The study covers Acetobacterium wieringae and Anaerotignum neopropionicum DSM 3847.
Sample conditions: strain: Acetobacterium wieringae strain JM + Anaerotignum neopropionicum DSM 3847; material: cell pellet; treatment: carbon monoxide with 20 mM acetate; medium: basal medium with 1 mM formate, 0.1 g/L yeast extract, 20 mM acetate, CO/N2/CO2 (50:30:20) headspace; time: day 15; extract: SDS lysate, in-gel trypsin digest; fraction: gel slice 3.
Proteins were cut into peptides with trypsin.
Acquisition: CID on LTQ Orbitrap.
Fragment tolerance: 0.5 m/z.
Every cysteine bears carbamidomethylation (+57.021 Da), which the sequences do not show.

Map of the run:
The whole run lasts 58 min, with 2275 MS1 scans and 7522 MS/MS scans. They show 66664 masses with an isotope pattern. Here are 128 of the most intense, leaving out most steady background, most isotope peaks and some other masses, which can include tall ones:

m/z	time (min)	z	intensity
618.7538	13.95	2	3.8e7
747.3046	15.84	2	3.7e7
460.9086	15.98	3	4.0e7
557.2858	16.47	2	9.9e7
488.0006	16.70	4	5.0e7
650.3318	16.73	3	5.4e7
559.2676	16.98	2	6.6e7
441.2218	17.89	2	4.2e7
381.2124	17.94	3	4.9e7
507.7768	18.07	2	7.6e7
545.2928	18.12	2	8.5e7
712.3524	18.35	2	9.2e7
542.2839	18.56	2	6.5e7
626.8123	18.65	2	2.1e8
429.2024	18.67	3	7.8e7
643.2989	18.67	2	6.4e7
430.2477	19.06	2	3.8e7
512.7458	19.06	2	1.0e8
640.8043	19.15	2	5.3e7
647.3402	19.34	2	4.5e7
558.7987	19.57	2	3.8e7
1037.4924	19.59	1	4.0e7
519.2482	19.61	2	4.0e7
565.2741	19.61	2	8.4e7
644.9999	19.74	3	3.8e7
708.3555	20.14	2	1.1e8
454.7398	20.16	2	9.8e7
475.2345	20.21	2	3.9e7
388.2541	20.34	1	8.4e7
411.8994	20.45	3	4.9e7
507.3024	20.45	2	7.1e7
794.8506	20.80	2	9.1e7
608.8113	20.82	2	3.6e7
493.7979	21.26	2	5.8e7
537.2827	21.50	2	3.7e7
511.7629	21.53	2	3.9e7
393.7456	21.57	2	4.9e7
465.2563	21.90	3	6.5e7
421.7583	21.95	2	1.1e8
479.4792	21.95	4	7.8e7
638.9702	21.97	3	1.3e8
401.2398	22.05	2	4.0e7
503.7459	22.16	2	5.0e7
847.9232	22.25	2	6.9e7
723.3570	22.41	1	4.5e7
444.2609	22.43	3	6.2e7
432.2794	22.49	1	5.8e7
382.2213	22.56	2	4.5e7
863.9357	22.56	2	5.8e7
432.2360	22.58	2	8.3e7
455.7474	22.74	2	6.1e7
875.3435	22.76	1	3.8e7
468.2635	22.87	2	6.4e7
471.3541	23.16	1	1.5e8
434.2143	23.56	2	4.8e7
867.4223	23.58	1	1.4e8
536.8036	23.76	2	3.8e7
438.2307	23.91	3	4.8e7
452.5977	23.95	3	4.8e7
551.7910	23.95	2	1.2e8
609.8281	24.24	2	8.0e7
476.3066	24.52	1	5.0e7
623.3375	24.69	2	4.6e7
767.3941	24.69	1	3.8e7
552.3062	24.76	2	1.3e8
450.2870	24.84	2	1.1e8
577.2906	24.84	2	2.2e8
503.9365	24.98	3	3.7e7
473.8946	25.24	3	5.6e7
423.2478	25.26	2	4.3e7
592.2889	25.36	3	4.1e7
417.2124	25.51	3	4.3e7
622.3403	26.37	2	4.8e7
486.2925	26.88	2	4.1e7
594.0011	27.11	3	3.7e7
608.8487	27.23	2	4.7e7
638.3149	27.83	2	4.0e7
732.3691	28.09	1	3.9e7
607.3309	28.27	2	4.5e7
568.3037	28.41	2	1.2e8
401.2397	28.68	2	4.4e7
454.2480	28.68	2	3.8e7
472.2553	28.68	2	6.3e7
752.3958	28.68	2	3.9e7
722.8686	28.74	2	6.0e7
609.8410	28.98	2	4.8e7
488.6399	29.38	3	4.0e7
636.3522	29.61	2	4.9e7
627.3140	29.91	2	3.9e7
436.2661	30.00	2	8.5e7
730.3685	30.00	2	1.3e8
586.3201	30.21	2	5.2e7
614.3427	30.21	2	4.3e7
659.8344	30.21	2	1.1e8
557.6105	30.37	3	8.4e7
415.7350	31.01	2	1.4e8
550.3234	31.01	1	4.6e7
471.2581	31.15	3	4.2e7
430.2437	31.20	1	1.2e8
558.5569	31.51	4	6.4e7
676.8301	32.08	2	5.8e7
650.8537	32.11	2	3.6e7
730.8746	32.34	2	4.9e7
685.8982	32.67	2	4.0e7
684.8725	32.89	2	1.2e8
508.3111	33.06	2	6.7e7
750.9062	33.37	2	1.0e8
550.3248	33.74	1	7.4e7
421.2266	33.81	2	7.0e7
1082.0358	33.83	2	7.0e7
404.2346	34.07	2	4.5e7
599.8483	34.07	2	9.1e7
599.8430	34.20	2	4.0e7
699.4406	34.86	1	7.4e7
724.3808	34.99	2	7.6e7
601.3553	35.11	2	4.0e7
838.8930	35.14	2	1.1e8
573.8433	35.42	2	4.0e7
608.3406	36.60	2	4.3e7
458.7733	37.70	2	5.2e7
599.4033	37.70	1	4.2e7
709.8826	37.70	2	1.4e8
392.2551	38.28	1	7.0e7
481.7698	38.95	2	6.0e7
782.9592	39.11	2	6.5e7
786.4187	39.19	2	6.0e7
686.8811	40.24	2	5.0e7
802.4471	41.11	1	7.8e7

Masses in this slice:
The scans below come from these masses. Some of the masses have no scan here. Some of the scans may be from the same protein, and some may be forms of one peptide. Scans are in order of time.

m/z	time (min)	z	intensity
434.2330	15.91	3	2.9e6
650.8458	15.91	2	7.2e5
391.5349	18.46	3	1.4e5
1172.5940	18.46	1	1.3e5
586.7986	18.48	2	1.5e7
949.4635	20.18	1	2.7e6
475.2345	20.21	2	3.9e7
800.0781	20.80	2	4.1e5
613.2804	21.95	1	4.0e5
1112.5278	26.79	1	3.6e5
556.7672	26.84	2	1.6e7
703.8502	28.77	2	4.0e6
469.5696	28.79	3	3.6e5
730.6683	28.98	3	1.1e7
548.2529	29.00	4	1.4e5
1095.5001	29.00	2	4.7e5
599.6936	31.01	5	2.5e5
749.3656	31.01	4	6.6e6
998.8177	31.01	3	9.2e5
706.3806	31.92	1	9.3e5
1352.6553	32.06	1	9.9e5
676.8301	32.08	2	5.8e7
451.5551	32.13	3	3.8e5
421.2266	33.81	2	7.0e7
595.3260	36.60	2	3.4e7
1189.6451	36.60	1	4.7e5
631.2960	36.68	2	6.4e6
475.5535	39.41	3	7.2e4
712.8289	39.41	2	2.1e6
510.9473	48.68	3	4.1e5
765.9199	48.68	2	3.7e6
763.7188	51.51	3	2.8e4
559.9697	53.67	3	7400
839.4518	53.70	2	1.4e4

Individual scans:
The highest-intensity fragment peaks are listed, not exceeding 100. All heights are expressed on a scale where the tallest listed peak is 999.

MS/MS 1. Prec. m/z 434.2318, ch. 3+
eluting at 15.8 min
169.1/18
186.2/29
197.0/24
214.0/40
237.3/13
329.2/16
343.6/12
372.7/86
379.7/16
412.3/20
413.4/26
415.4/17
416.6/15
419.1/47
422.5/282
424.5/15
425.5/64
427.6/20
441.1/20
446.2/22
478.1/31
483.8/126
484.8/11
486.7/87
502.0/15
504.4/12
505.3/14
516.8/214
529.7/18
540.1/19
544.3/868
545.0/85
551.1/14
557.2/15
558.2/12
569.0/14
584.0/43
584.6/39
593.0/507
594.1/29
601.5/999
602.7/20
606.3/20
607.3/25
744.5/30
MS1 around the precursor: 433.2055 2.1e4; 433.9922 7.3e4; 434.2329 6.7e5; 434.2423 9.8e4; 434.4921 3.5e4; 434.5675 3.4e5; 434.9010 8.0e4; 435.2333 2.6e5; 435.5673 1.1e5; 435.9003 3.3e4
Peak identities:
mz,ion
744.5,y7+
372.7,y7++
422.5,y8++ +V
486.7,y9++ +E
544.3,y10++ +D
601.5,y11++ +N
214.0,b2+ +VN
413.4,y8-H2O++
186.2,a2+
Peptide call: VNDEVAAEAVRK 99%

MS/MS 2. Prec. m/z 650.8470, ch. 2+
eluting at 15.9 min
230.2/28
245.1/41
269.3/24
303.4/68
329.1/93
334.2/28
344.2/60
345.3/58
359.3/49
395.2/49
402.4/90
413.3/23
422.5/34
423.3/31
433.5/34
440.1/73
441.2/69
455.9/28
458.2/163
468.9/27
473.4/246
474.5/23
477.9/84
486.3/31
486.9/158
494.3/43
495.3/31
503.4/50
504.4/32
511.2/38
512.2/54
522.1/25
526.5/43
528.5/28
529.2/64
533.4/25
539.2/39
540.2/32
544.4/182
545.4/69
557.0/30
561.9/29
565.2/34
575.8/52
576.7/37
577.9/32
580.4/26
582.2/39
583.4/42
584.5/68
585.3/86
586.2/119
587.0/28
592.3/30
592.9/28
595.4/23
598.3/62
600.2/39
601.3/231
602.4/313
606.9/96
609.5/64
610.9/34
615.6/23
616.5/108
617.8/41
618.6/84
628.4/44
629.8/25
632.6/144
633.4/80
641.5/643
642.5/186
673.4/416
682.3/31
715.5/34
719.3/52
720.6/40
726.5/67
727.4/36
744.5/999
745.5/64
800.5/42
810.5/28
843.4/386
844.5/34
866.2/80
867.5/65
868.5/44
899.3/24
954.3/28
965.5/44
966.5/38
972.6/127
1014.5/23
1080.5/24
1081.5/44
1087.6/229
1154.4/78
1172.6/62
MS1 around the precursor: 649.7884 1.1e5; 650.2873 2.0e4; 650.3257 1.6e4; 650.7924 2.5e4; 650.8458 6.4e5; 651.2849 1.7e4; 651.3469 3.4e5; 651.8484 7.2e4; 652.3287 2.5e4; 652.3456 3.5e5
Same neutral mass as scan 1, at another charge and at about the same time. Shared peaks include scan 1's y7+, y9++, y10++ and y11++.
Peak identities:
mz,ion
402.4,y3+ +VRK
473.4,y4+ +A
602.4,y5+ +E
673.4,y6+ +A
744.5,y7+ +A
843.4,y8+ +V
972.6,y9+ +E
486.9,y9++
1087.6,y10+ +D
544.4,y10++
601.3,y11++ +N
329.1,b3+ +VND
458.2,b4+ +E
628.4,b6+ +VA
899.3,b9+ +AEA
585.3,y5-NH3+
726.5,y7-H2O+
477.9,y9-H2O++
440.1,b4-H2O+
539.2,b5-H2O+
682.3,b7-NH3+
641.5,prec-H2O++
474.5,y4+ isotope
745.5,y7+ isotope
844.5,y8+ isotope
Peptide call: VNDEVAAEAVRK 99%

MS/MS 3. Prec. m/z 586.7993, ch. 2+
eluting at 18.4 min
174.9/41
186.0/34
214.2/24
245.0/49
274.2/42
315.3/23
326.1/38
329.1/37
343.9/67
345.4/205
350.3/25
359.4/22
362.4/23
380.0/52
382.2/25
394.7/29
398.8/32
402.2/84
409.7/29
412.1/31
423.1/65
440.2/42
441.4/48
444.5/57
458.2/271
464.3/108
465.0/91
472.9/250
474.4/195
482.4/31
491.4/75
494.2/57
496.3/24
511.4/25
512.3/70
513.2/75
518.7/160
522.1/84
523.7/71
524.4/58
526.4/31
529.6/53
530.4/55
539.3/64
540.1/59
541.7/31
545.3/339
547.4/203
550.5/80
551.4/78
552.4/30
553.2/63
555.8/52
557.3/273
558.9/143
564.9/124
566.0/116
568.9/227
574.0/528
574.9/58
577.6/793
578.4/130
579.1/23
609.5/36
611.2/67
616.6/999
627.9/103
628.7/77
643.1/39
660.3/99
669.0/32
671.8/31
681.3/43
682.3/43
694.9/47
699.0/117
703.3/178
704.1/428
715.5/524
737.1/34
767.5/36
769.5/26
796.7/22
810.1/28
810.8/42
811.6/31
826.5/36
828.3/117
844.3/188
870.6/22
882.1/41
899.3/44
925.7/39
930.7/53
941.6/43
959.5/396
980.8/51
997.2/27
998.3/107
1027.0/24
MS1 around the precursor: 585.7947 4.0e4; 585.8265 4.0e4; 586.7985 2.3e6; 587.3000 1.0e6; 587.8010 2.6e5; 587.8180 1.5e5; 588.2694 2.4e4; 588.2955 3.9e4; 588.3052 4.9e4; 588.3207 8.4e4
Relative to scan 2, the neutral mass is about 128.10 Da lighter. Recurring here: scan 2's b3+, b4+ and b9+. Moved by the same mass: that scan's y3+ to 274.2 (y2+ here), y4+ to 345.4 (y3+ here), y5+ to 474.4 (y4+ here), y6+ to 545.3 (y5+ here), y7+ to 616.6 (y6+ here).
Peak identities:
mz,ion
274.2,y2+ +VR
345.4,y3+ +A
474.4,y4+ +E
545.3,y5+ +A
616.6,y6+ +A
715.5,y7+ +V
844.3,y8+ +E
959.5,y9+ +D
214.2,b2+ +VN
329.1,b3+ +D
458.2,b4+ +E
557.3,b5+ +V
828.3,b8+ +AAE
899.3,b9+ +A
998.3,b10+ +V
826.5,y8-H2O+
941.6,y9-H2O+
440.2,b4-H2O+
539.3,b5-H2O+
611.2,b6-NH3+
577.6,prec-H2O++
Peptide call: VNDEVAAEAVR 99%

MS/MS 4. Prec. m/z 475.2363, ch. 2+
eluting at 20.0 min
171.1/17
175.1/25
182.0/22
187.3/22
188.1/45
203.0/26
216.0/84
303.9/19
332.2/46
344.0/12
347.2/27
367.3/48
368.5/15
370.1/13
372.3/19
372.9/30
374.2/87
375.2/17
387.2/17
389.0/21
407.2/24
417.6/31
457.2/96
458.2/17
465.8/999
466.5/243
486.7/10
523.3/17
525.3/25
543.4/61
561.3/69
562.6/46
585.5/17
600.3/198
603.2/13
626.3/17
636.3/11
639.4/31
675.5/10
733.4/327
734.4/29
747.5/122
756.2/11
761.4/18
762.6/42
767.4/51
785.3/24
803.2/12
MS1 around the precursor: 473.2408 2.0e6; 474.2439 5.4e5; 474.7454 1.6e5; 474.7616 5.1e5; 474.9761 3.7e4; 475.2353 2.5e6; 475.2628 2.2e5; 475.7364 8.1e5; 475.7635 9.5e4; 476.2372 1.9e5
Peak identities:
mz,ion
347.2,y3+ +AEK
543.4,y5+ +PV
600.3,y6+ +G
747.5,y7+ +F
374.2,y7++
203.0,b2+ +DS
407.2,b4+ +FG
525.3,y5-H2O+
332.2,b3-H2O+
389.0,b4-H2O+
785.3,b8-H2O+
175.1,a2+
465.8,prec-H2O++
Peptide call: DSFGPVAEK 99%

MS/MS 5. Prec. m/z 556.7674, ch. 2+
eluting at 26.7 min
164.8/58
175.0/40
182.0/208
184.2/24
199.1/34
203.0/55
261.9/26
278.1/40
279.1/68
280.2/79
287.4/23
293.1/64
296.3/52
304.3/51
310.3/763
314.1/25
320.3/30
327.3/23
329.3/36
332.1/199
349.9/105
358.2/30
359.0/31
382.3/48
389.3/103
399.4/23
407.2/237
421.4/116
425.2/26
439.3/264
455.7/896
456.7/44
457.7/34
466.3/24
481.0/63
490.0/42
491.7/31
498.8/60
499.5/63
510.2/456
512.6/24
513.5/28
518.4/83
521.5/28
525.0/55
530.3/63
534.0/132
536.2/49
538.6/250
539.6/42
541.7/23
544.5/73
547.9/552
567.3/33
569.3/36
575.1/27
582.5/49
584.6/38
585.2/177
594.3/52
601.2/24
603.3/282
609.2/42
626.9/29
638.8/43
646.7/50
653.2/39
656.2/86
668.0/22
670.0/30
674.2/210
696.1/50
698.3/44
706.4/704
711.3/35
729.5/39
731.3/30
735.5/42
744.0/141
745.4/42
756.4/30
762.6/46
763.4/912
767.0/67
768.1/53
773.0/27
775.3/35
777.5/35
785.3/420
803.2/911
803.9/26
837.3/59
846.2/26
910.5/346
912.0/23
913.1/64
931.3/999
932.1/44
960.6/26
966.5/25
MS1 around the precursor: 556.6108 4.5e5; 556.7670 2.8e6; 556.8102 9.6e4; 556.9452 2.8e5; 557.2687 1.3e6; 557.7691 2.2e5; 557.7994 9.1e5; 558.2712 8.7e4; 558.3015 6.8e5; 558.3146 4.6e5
Relative to scan 4, this peptide measures about 163.06 Da heavier. The peaks in common include scan 4's b2+ and b4+. Shifted by that mass, divided by the ion's charge: scan 4's y3+ to 510.2 (y4+ here), y5+ to 706.4 (y6+ here), y6+ to 763.4 (y7+ here), y7+ to 910.5 (y8+ here), y7++ to 455.7 (y8++ here).
Peak identities:
mz,ion
182.0,y1+ +Y
310.3,y2+ +K
439.3,y3+ +E
510.2,y4+ +A
609.2,y5+ +V
706.4,y6+ +P
763.4,y7+ +G
910.5,y8+ +F
455.7,y8++
203.0,b2+ +DS
349.9,b3+ +F
407.2,b4+ +G
603.3,b6+ +PV
674.2,b7+ +A
803.2,b8+ +E
931.3,b9+ +K
745.4,y7-H2O+
332.1,b3-H2O+
389.3,b4-H2O+
585.2,b6-H2O+
656.2,b7-H2O+
785.3,b8-H2O+
175.0,a2+
547.9,prec-H2O++
932.1,b9+ isotope
Peptide call: DSFGPVAEKY 99%

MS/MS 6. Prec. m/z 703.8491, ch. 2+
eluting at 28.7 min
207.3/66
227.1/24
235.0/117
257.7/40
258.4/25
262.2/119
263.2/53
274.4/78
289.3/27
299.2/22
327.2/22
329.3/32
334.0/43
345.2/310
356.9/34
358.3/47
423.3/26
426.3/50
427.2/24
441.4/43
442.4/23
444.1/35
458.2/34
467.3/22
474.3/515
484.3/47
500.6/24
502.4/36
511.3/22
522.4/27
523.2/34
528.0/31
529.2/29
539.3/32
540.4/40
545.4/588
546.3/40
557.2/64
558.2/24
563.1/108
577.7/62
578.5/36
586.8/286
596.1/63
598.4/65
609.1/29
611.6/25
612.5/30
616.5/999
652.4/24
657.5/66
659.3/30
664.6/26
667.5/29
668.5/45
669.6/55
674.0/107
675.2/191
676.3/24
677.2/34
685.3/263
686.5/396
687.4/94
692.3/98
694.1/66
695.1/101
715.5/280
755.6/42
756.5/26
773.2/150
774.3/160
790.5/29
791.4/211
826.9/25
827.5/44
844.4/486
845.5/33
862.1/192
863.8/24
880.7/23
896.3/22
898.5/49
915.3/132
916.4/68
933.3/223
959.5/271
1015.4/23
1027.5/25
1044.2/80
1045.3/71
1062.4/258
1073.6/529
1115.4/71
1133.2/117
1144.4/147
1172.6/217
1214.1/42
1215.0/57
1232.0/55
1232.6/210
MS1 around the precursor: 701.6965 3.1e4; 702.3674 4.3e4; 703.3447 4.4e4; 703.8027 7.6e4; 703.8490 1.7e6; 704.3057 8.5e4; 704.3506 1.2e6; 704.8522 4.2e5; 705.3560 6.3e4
Relative to scan 3, the neutral mass is about 234.10 Da heavier. Shared peaks include that scan's y3+, y4+, y5+, y6+, y7+, y8+ and y9+. Shifted by that mass: that scan's b3+ to 563.1 (b5+ here), b4+ to 692.3 (b6+ here), b5+ to 791.4 (b7+ here), b8+ to 1062.4 (b10+ here), b10+ to 1232.6 (b12+ here).
Peak identities:
mz,ion
345.2,y3+ +AVR
474.3,y4+ +E
545.4,y5+ +A
616.5,y6+ +A
715.5,y7+ +V
844.4,y8+ +E
959.5,y9+ +D
1073.6,y10+ +N
1172.6,y11+ +V
586.8,y11++
235.0,b2+ +SF
563.1,b5+ +VND
692.3,b6+ +E
791.4,b7+ +V
1062.4,b10+ +AAE
1232.6,b12+ +AV
327.2,y3-H2O+
598.4,y6-H2O+
675.2,b6-NH3+
774.3,b7-NH3+
695.1,prec-H2O++
676.3,b6-NH3+ isotope
845.5,y8+ isotope
Peptide call: SFVNDEVAAEAVR 99%

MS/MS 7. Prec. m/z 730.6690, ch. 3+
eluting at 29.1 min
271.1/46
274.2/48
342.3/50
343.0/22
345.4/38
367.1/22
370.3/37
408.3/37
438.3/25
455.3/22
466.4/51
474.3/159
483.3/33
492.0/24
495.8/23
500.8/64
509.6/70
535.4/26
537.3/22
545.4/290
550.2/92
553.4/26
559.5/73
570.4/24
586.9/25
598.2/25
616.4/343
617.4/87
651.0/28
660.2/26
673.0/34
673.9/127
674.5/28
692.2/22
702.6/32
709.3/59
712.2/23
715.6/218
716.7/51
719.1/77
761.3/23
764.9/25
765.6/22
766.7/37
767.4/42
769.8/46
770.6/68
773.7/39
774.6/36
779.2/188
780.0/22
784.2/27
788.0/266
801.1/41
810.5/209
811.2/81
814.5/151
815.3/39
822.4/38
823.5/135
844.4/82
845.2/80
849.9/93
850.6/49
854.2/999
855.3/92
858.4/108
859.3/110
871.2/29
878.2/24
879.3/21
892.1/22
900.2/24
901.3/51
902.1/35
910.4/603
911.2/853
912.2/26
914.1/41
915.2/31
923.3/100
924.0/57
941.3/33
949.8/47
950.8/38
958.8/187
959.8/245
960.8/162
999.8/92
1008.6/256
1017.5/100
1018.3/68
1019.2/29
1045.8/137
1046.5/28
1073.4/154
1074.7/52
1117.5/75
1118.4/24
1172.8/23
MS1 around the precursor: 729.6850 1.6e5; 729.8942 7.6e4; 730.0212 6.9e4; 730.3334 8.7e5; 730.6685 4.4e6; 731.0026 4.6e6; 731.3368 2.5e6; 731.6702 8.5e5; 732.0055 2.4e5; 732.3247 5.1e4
Against scan 6, the neutral mass is about 783.30 Da heavier. Recurring here: that scan's y3+, y4+, y5+, y6+, y7+, y8+, y10+ and y11+.
Peak identities:
mz,ion
274.2,y2+ +VR
345.4,y3+ +A
474.3,y4+ +E
545.4,y5+ +A
616.4,y6+ +A
715.6,y7+ +V
844.4,y8+ +E
1073.4,y10+ +ND
1172.8,y11+ +V
1117.5,b11+
673.9,b13++ +ND
788.0,b15++ +EV
823.5,b16++ +A
859.3,b17++ +A
923.3,b18++ +E
958.8,b19++ +A
1008.6,b20++ +V
779.2,b15-H2O++
814.5,b16-H2O++
849.9,b17-H2O++
999.8,b20-H2O++
617.4,y6+ isotope
716.7,y7+ isotope
1118.4,b11+ isotope
Peptide call: AAGHDATCSFVNDEVAAEAVR 99%

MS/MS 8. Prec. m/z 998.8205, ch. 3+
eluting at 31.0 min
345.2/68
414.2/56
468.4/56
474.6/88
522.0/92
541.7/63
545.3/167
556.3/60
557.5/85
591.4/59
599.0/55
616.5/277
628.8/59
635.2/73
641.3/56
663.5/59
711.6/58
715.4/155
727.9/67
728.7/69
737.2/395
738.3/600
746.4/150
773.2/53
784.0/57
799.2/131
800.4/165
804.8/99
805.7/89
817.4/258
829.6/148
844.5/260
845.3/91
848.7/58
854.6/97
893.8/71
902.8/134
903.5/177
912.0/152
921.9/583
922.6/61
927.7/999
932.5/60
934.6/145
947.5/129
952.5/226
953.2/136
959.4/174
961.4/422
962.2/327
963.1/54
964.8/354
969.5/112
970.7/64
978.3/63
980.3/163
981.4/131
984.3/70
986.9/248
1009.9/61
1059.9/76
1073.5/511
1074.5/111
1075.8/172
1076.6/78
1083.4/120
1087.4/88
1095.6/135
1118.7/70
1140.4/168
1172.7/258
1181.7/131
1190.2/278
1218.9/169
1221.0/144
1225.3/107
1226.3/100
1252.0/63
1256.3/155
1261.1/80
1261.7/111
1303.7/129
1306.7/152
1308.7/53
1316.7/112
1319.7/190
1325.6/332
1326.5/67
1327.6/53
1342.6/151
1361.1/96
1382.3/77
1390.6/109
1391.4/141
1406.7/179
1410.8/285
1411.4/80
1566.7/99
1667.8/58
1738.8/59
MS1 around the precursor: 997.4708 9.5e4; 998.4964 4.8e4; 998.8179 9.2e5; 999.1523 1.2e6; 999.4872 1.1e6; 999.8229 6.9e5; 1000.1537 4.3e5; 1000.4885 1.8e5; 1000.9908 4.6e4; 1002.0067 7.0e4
Compared with scan 7, the neutral mass is about 804.45 Da heavier. Shared peaks include scan 7's y3+, y5+, y6+, y7+, y8+, y10+ and y11+. Shifted by that mass, divided by the ion's charge: that scan's b15++ to 1190.2 (b23++ here), b17++ to 1261.1 (b25++ here), b18++ to 1325.6 (b26++ here), b19++ to 1361.1 (b27++ here).
Peak identities:
mz,ion
345.2,y3+ +AVR
545.3,y5+ +AE
616.5,y6+ +A
715.4,y7+ +V
844.5,y8+ +E
959.4,y9+ +D
1073.5,y10+ +N
1172.7,y11+ +V
1319.7,y12+ +F
1406.7,y13+ +S
1566.7,y14+ +C
784.0,y14++
1667.8,y15+ +T
1738.8,y16+ +A
1059.9,y20++
1095.6,y21++ +A
1221.0,y23++ +HL
1256.3,y24++ +A
1306.7,y25++ +T
1342.6,y26++ +A
1390.6,y27++ +P
947.5,b10+
912.0,b18++
1140.4,b22++
1190.2,b23++ +V
1261.1,b25++ +AA
1325.6,b26++ +E
1361.1,b27++ +A
829.6,b17-H2O++
952.5,b19-H2O++
1316.7,b26-H2O++
474.6,b10++ or y4+
927.7,y17++ or y27+++
961.4,b19++ or y28+++
1410.8,b28++ or b15-H2O+
845.3,y8+ isotope
1074.5,y10+ isotope
Peptide call: LTPATAHLAAGHDATCSFVNDEVAAEAVR 99%

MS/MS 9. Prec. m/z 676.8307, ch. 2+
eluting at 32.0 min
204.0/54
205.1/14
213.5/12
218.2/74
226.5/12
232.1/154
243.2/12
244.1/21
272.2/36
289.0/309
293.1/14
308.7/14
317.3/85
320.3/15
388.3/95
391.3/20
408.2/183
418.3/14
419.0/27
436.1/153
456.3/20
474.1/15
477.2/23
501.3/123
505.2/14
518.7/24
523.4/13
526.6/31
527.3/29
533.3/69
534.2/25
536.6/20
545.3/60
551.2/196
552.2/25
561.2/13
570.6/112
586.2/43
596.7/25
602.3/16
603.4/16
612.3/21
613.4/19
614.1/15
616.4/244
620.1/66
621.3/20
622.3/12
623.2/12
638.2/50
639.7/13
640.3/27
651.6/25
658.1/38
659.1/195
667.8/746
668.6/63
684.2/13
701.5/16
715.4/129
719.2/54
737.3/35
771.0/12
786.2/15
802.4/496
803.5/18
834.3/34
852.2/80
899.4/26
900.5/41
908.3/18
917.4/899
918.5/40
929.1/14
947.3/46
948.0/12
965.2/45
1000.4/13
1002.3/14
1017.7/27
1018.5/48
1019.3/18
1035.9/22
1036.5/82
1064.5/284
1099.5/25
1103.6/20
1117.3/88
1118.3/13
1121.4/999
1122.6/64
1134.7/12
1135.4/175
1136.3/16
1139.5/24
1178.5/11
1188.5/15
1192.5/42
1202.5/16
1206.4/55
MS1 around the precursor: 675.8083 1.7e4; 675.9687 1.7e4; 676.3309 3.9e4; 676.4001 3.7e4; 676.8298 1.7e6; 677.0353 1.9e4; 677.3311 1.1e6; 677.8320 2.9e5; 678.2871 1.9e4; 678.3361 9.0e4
Peak identities:
mz,ion
218.2,y2+ +AK
317.3,y3+ +V
388.3,y4+ +A
501.3,y5+ +L
616.4,y6+ +D
715.4,y7+ +V
802.4,y8+ +S
917.4,y9+ +D
1064.5,y10+ +F
1121.4,y11+ +G
1192.5,y12+ +A
232.1,b2+ +CA
289.0,b3+ +G
436.1,b4+ +F
551.2,b5+ +D
638.2,b6+ +S
737.3,b7+ +V
852.2,b8+ +D
965.2,b9+ +L
1036.5,b10+ +A
1135.4,b11+ +V
1206.4,b12+ +A
899.4,y9-H2O+
900.5,y9-NH3+
620.1,b6-H2O+
719.2,b7-H2O+
834.3,b8-H2O+
947.3,b9-H2O+
1018.5,b10-H2O+
1117.3,b11-H2O+
204.0,a2+
408.2,a4+
667.8,prec-H2O++
552.2,b5+ isotope
803.5,y8+ isotope
918.5,y9+ isotope
1019.3,b10-H2O+ isotope
1118.3,b11-H2O+ isotope
1122.6,y11+ isotope
1136.3,b11+ isotope
Peptide call: CAGFDSVDLAVAK 99%

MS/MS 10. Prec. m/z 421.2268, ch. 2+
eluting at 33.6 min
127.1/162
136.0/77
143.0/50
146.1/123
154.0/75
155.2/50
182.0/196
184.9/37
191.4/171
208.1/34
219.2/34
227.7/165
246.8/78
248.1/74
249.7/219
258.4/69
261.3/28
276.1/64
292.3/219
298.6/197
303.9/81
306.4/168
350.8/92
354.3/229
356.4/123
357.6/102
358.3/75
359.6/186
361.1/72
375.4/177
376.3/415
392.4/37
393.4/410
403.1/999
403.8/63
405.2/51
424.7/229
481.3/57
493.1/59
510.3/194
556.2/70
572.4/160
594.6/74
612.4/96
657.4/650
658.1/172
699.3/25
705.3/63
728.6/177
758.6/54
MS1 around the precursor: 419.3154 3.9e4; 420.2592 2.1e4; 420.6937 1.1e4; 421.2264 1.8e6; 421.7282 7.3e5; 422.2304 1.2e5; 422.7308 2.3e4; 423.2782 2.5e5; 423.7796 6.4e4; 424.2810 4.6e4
Peak identities:
mz,ion
248.1,y2+ +TK
510.3,y4+ +FD
657.4,y5+ +F
728.6,y6+ +A
Peptide call: IAFFDTK 50%

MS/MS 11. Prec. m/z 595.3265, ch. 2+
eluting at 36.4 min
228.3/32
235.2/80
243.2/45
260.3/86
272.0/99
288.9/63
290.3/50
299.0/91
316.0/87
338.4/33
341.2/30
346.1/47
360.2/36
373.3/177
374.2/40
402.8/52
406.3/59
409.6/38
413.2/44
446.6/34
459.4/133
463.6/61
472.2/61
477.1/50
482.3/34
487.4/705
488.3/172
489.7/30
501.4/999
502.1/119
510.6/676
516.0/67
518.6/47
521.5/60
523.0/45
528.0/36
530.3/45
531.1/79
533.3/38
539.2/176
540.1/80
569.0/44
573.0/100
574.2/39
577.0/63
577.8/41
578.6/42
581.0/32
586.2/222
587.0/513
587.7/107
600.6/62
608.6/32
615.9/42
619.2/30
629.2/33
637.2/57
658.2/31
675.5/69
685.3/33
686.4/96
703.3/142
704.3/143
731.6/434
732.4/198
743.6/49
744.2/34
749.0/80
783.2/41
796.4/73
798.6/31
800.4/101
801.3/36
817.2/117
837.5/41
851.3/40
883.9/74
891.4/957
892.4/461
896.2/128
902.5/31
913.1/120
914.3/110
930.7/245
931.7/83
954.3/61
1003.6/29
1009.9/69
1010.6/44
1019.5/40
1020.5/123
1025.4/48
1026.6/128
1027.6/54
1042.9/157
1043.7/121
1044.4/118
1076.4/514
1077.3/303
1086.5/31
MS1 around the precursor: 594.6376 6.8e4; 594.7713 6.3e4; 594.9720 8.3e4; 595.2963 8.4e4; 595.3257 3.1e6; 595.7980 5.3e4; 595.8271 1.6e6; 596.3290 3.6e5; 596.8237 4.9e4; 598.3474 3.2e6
Peak identities:
mz,ion
260.3,y2+ +LK
373.3,y3+ +I
487.4,y4+ +N
600.6,y5+ +I
731.6,y6+ +M
891.4,y7+ +C
1019.5,y8+ +Q
510.6,y8++
1076.4,y9+ +G
299.0,b3+ +IGQ
459.4,b4+ +C
703.3,b6+ +MI
930.7,b8+ +NI
685.3,b6-H2O+
686.4,b6-NH3+
800.4,b7-NH3+
1026.6,b9-NH3+
586.2,prec-H2O++
374.2,y3+ isotope
488.3,y4+ isotope
732.4,y6+ isotope
801.3,b7-NH3+ isotope
892.4,y7+ isotope
931.7,b8+ isotope
1027.6,b9-NH3+ isotope
1077.3,y9+ isotope
Peptide call: IGQCMINILK 99%

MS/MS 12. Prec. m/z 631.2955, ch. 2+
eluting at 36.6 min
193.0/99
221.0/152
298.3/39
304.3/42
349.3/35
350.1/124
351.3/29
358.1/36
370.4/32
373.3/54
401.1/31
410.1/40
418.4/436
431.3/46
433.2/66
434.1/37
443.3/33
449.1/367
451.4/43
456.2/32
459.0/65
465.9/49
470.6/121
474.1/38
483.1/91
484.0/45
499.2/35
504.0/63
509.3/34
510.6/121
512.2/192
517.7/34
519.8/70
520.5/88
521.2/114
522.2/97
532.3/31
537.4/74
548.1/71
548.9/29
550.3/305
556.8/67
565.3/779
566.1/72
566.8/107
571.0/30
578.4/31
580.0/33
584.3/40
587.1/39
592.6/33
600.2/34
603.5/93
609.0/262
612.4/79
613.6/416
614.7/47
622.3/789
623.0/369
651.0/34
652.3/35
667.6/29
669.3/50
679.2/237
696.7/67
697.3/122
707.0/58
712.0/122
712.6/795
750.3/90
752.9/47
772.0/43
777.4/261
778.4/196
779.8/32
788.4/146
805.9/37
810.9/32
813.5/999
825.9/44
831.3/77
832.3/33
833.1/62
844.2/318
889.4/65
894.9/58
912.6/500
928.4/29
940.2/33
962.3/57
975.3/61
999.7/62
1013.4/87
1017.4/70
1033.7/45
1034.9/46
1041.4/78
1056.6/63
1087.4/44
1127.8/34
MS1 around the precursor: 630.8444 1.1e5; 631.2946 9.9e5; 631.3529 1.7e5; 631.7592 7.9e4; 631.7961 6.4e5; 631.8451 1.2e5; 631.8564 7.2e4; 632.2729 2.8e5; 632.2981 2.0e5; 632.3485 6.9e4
Peak identities:
mz,ion
304.3,y2+ +ER
418.4,y3+ +N
565.3,y4+ +F
712.6,y5+ +F
813.5,y6+ +T
912.6,y7+ +V
521.2,y8++ +E
221.0,b2+ +GY
350.1,b3+ +E
449.1,b4+ +V
550.3,b5+ +T
697.3,b6+ +F
844.2,b7+ +F
1087.4,b9+ +NE
512.2,y8-H2O++
431.3,b4-H2O+
532.3,b5-H2O+
679.2,b6-H2O+
193.0,a2+
622.3,prec-H2O++
351.3,b3+ isotope
Peptide call: GYEVTFFNER 99%

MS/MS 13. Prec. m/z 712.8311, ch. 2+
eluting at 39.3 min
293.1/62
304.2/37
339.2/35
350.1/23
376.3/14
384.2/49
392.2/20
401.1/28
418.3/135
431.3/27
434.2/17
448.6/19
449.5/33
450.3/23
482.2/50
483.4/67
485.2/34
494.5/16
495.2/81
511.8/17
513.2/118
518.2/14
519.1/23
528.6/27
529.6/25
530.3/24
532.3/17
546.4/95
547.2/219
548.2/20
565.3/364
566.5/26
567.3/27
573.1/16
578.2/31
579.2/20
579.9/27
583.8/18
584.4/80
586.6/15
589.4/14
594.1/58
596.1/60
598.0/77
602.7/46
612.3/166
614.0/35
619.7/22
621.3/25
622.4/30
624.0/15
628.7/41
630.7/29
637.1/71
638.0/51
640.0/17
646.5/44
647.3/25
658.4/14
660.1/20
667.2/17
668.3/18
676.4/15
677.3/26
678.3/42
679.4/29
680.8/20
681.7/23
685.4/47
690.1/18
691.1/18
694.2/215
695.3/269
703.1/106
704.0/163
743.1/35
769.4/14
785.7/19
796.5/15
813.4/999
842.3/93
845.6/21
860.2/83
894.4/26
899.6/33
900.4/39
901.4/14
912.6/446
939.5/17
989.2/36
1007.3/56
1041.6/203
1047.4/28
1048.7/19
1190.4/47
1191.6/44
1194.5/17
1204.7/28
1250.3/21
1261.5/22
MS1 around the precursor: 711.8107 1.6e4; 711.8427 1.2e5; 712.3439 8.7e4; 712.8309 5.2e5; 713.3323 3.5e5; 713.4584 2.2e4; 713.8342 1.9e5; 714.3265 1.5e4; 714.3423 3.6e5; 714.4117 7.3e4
Against scan 12, the neutral mass is about 163.07 Da heavier. Shared peaks include that scan's y2+, y3+, y4+, y6+ and y7+. Shifted by that mass: that scan's b2+ to 384.2 (b3+ here), b3+ to 513.2 (b4+ here), b4+ to 612.3 (b5+ here).
Peak identities:
mz,ion
304.2,y2+ +ER
418.3,y3+ +N
565.3,y4+ +F
813.4,y6+ +TF
912.6,y7+ +V
1041.6,y8+ +E
1204.7,y9+ +Y
1261.5,y10+ +G
384.2,b3+ +YGY
513.2,b4+ +E
612.3,b5+ +V
547.2,y4-H2O+
495.2,b4-H2O+
842.3,b7-H2O+
485.2,a4+
584.4,a5+
685.4,a6+
695.3,b6-H2O+ or y5-NH3+
704.0,prec-H2O++
548.2,y4-H2O+ isotope
566.5,y4+ isotope
Peptide call: YGYEVTFFNER 99%

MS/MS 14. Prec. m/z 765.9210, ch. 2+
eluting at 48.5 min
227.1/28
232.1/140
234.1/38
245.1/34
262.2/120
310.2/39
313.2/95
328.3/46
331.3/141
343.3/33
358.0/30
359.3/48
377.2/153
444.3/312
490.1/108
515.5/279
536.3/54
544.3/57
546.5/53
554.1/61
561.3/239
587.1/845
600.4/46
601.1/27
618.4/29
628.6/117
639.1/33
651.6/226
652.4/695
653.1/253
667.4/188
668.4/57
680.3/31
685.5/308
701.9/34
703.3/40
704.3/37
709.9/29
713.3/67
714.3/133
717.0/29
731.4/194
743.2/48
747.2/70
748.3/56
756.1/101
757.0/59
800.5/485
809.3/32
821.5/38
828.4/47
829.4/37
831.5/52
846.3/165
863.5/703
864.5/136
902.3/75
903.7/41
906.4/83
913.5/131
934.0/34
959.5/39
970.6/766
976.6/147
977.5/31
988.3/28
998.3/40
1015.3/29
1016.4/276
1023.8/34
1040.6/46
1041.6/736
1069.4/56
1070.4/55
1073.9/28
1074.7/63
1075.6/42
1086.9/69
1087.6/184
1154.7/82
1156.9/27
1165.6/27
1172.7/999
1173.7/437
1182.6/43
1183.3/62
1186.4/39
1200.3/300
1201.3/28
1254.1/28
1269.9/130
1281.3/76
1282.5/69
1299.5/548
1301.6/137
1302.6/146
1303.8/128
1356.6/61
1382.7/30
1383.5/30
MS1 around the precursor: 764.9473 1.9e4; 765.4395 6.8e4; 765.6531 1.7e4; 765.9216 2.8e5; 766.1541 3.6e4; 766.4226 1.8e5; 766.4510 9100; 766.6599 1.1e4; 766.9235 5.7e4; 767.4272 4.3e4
Peak identities:
mz,ion
232.1,y2+ +GR
331.3,y3+ +V
444.3,y4+ +L
515.5,y5+ +A
628.6,y6+ +I
685.5,y7+ +G
800.5,y8+ +D
913.5,y9+ +L
970.6,y10+ +G
1041.6,y11+ +A
1154.7,y12+ +I
1269.9,y13+ +D
262.2,b2+ +NF
377.2,b3+ +D
490.1,b4+ +I
561.3,b5+ +A
618.4,b6+ +G
731.4,b7+ +L
846.3,b8+ +D
1016.4,b10+ +GI
1087.6,b11+ +A
1299.5,b13+ +LV
1356.6,b14+ +G
313.2,y3-H2O+
245.1,b2-NH3+
544.3,b5-NH3+
600.4,b6-H2O+
713.3,b7-H2O+
714.3,b7-NH3+
828.4,b8-H2O+
1182.6,b12-H2O+
234.1,a2+
Peptide call: NFDIAGLDGIALVGR 99%

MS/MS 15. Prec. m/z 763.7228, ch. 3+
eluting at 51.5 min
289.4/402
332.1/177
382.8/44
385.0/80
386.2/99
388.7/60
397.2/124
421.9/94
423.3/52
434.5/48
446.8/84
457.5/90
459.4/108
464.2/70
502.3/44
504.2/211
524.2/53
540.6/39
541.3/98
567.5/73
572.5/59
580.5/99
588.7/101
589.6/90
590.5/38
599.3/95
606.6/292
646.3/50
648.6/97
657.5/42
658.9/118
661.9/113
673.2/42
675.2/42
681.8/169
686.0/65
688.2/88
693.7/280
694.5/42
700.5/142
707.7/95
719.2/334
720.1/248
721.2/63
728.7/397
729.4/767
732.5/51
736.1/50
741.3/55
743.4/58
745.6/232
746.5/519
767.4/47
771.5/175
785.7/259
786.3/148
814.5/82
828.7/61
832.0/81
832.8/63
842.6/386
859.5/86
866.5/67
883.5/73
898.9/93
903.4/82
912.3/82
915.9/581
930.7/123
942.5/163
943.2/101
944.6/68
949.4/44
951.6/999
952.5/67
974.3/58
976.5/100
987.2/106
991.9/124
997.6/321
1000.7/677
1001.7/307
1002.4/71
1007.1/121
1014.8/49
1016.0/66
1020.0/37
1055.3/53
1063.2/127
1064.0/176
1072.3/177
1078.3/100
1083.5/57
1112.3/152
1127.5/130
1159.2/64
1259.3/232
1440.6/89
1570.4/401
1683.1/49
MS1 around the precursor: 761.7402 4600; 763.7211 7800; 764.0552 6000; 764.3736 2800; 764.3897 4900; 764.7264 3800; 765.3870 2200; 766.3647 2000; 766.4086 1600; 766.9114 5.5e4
Peak identities:
mz,ion
289.4,y2+ +NR
459.4,y4+ +AV
606.6,y5+ +M[Oxidation]
832.8,y7+ +LL
580.5,y11++
930.7,b9+
729.4,b15++
786.3,b16++ +L
842.6,b17++ +L
915.9,b18++ +M[Oxidation]
951.6,b19++ +A
1014.8,y10-NH3+
Peptide call: VPAYSPESVAEQGAALLM[Oxidation]AVNR 99%

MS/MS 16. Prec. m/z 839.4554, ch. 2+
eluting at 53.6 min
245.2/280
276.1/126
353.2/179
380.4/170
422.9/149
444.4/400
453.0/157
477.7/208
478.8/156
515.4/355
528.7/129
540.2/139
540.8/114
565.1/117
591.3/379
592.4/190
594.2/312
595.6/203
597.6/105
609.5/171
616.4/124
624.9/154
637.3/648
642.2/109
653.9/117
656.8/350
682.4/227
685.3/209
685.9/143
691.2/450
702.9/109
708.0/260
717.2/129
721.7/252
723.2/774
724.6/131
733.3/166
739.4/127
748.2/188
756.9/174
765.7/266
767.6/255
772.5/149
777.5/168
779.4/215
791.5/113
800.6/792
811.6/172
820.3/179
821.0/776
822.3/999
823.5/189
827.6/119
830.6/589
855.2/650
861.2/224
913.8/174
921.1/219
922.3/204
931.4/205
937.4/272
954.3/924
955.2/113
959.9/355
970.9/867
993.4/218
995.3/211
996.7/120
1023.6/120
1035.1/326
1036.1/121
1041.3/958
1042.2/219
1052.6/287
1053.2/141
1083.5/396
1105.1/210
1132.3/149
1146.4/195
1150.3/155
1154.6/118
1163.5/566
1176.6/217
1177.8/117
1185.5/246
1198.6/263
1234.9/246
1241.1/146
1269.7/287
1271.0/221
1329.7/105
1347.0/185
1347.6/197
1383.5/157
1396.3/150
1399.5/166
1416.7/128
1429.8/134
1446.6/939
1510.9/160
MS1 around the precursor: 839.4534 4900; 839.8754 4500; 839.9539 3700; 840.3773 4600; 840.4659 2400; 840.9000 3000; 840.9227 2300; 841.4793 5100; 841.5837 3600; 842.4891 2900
Against scan 14, the neutral mass is about 147.07 Da heavier. Recurring here: that scan's y4+, y5+, y8+, y10+, y12+ and y13+. Moved by the same mass: that scan's b4+ to 637.3 (b5+ here), b8+ to 993.4 (b9+ here), b10+ to 1163.5 (b11+ here), b13+ to 1446.6 (b14+ here).
Peak identities:
mz,ion
444.4,y4+
515.4,y5+ +A
800.6,y8+ +DGI
970.9,y10+ +GL
1154.6,y12+ +IA
1269.7,y13+ +D
1416.7,y14+ +F
637.3,b5+
993.4,b9+
1163.5,b11+ +GI
1347.6,b13+ +AL
1446.6,b14+ +V
1023.6,y11-H2O+
245.2,b2-NH3+
748.2,b7-NH3+
1329.7,b13-H2O+
1429.8,b14-NH3+
830.6,prec-H2O++
Peptide call: FNFDIAGLDGIALVGR 99%

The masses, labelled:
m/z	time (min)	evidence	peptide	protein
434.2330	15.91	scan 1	VNDEVAAEAVRK	ldhA
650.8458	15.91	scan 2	VNDEVAAEAVRK	ldhA
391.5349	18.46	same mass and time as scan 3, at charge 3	VNDEVAAEAVR	ldhA
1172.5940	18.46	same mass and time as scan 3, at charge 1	VNDEVAAEAVR	ldhA
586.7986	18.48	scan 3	VNDEVAAEAVR	ldhA
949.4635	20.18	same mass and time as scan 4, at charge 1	DSFGPVAEK	ldhA
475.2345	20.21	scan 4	DSFGPVAEK	ldhA
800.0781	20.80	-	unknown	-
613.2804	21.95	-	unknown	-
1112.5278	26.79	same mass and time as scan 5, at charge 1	DSFGPVAEKY	ldhA
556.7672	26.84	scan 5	DSFGPVAEKY	ldhA
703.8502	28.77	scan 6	SFVNDEVAAEAVR	ldhA
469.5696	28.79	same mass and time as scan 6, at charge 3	SFVNDEVAAEAVR	ldhA
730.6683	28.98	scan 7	AAGHDATCSFVNDEVAAEAVR	ldhA
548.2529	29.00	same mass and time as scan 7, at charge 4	AAGHDATCSFVNDEVAAEAVR	ldhA
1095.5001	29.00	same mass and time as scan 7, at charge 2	AAGHDATCSFVNDEVAAEAVR	ldhA
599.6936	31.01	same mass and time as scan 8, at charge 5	LTPATAHLAAGHDATCSFVNDEVAAEAVR	ldhA
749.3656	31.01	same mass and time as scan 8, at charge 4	LTPATAHLAAGHDATCSFVNDEVAAEAVR	ldhA
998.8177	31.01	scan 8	LTPATAHLAAGHDATCSFVNDEVAAEAVR	ldhA
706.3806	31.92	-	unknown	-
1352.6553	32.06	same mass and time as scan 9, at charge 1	CAGFDSVDLAVAK	ldhA
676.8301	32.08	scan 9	CAGFDSVDLAVAK	ldhA
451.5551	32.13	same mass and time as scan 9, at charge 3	CAGFDSVDLAVAK	ldhA
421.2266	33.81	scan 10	IAFFDTK (uncertain)	ldhA, if the peptide is right
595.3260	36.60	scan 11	IGQCMINILK	ldhA
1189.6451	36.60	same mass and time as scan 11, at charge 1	IGQCMINILK	ldhA
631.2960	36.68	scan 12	GYEVTFFNER	ldhA
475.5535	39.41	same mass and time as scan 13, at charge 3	YGYEVTFFNER	ldhA
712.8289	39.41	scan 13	YGYEVTFFNER	ldhA
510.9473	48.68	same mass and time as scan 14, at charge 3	NFDIAGLDGIALVGR	ldhA
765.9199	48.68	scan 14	NFDIAGLDGIALVGR	ldhA
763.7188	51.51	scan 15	VPAYSPESVAEQGAALLM[Oxidation]AVNR	ldhA
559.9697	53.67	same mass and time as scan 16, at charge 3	FNFDIAGLDGIALVGR	ldhA
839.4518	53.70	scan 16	FNFDIAGLDGIALVGR	ldhA

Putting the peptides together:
- Scans 1, 2, 3, 4, 5, 6, 7, 8, 9, 11, 12, 13, 14, 15 and 16: 14 peptides of D-lactate dehydrogenase (ldhA, A0A136WBX3, Anaerotignum neopropionicum). These scans cover residues 14-63, 76-88, 97-118, 130-145 and 155-164 of its 326 residues. Scan 10 may belong here too.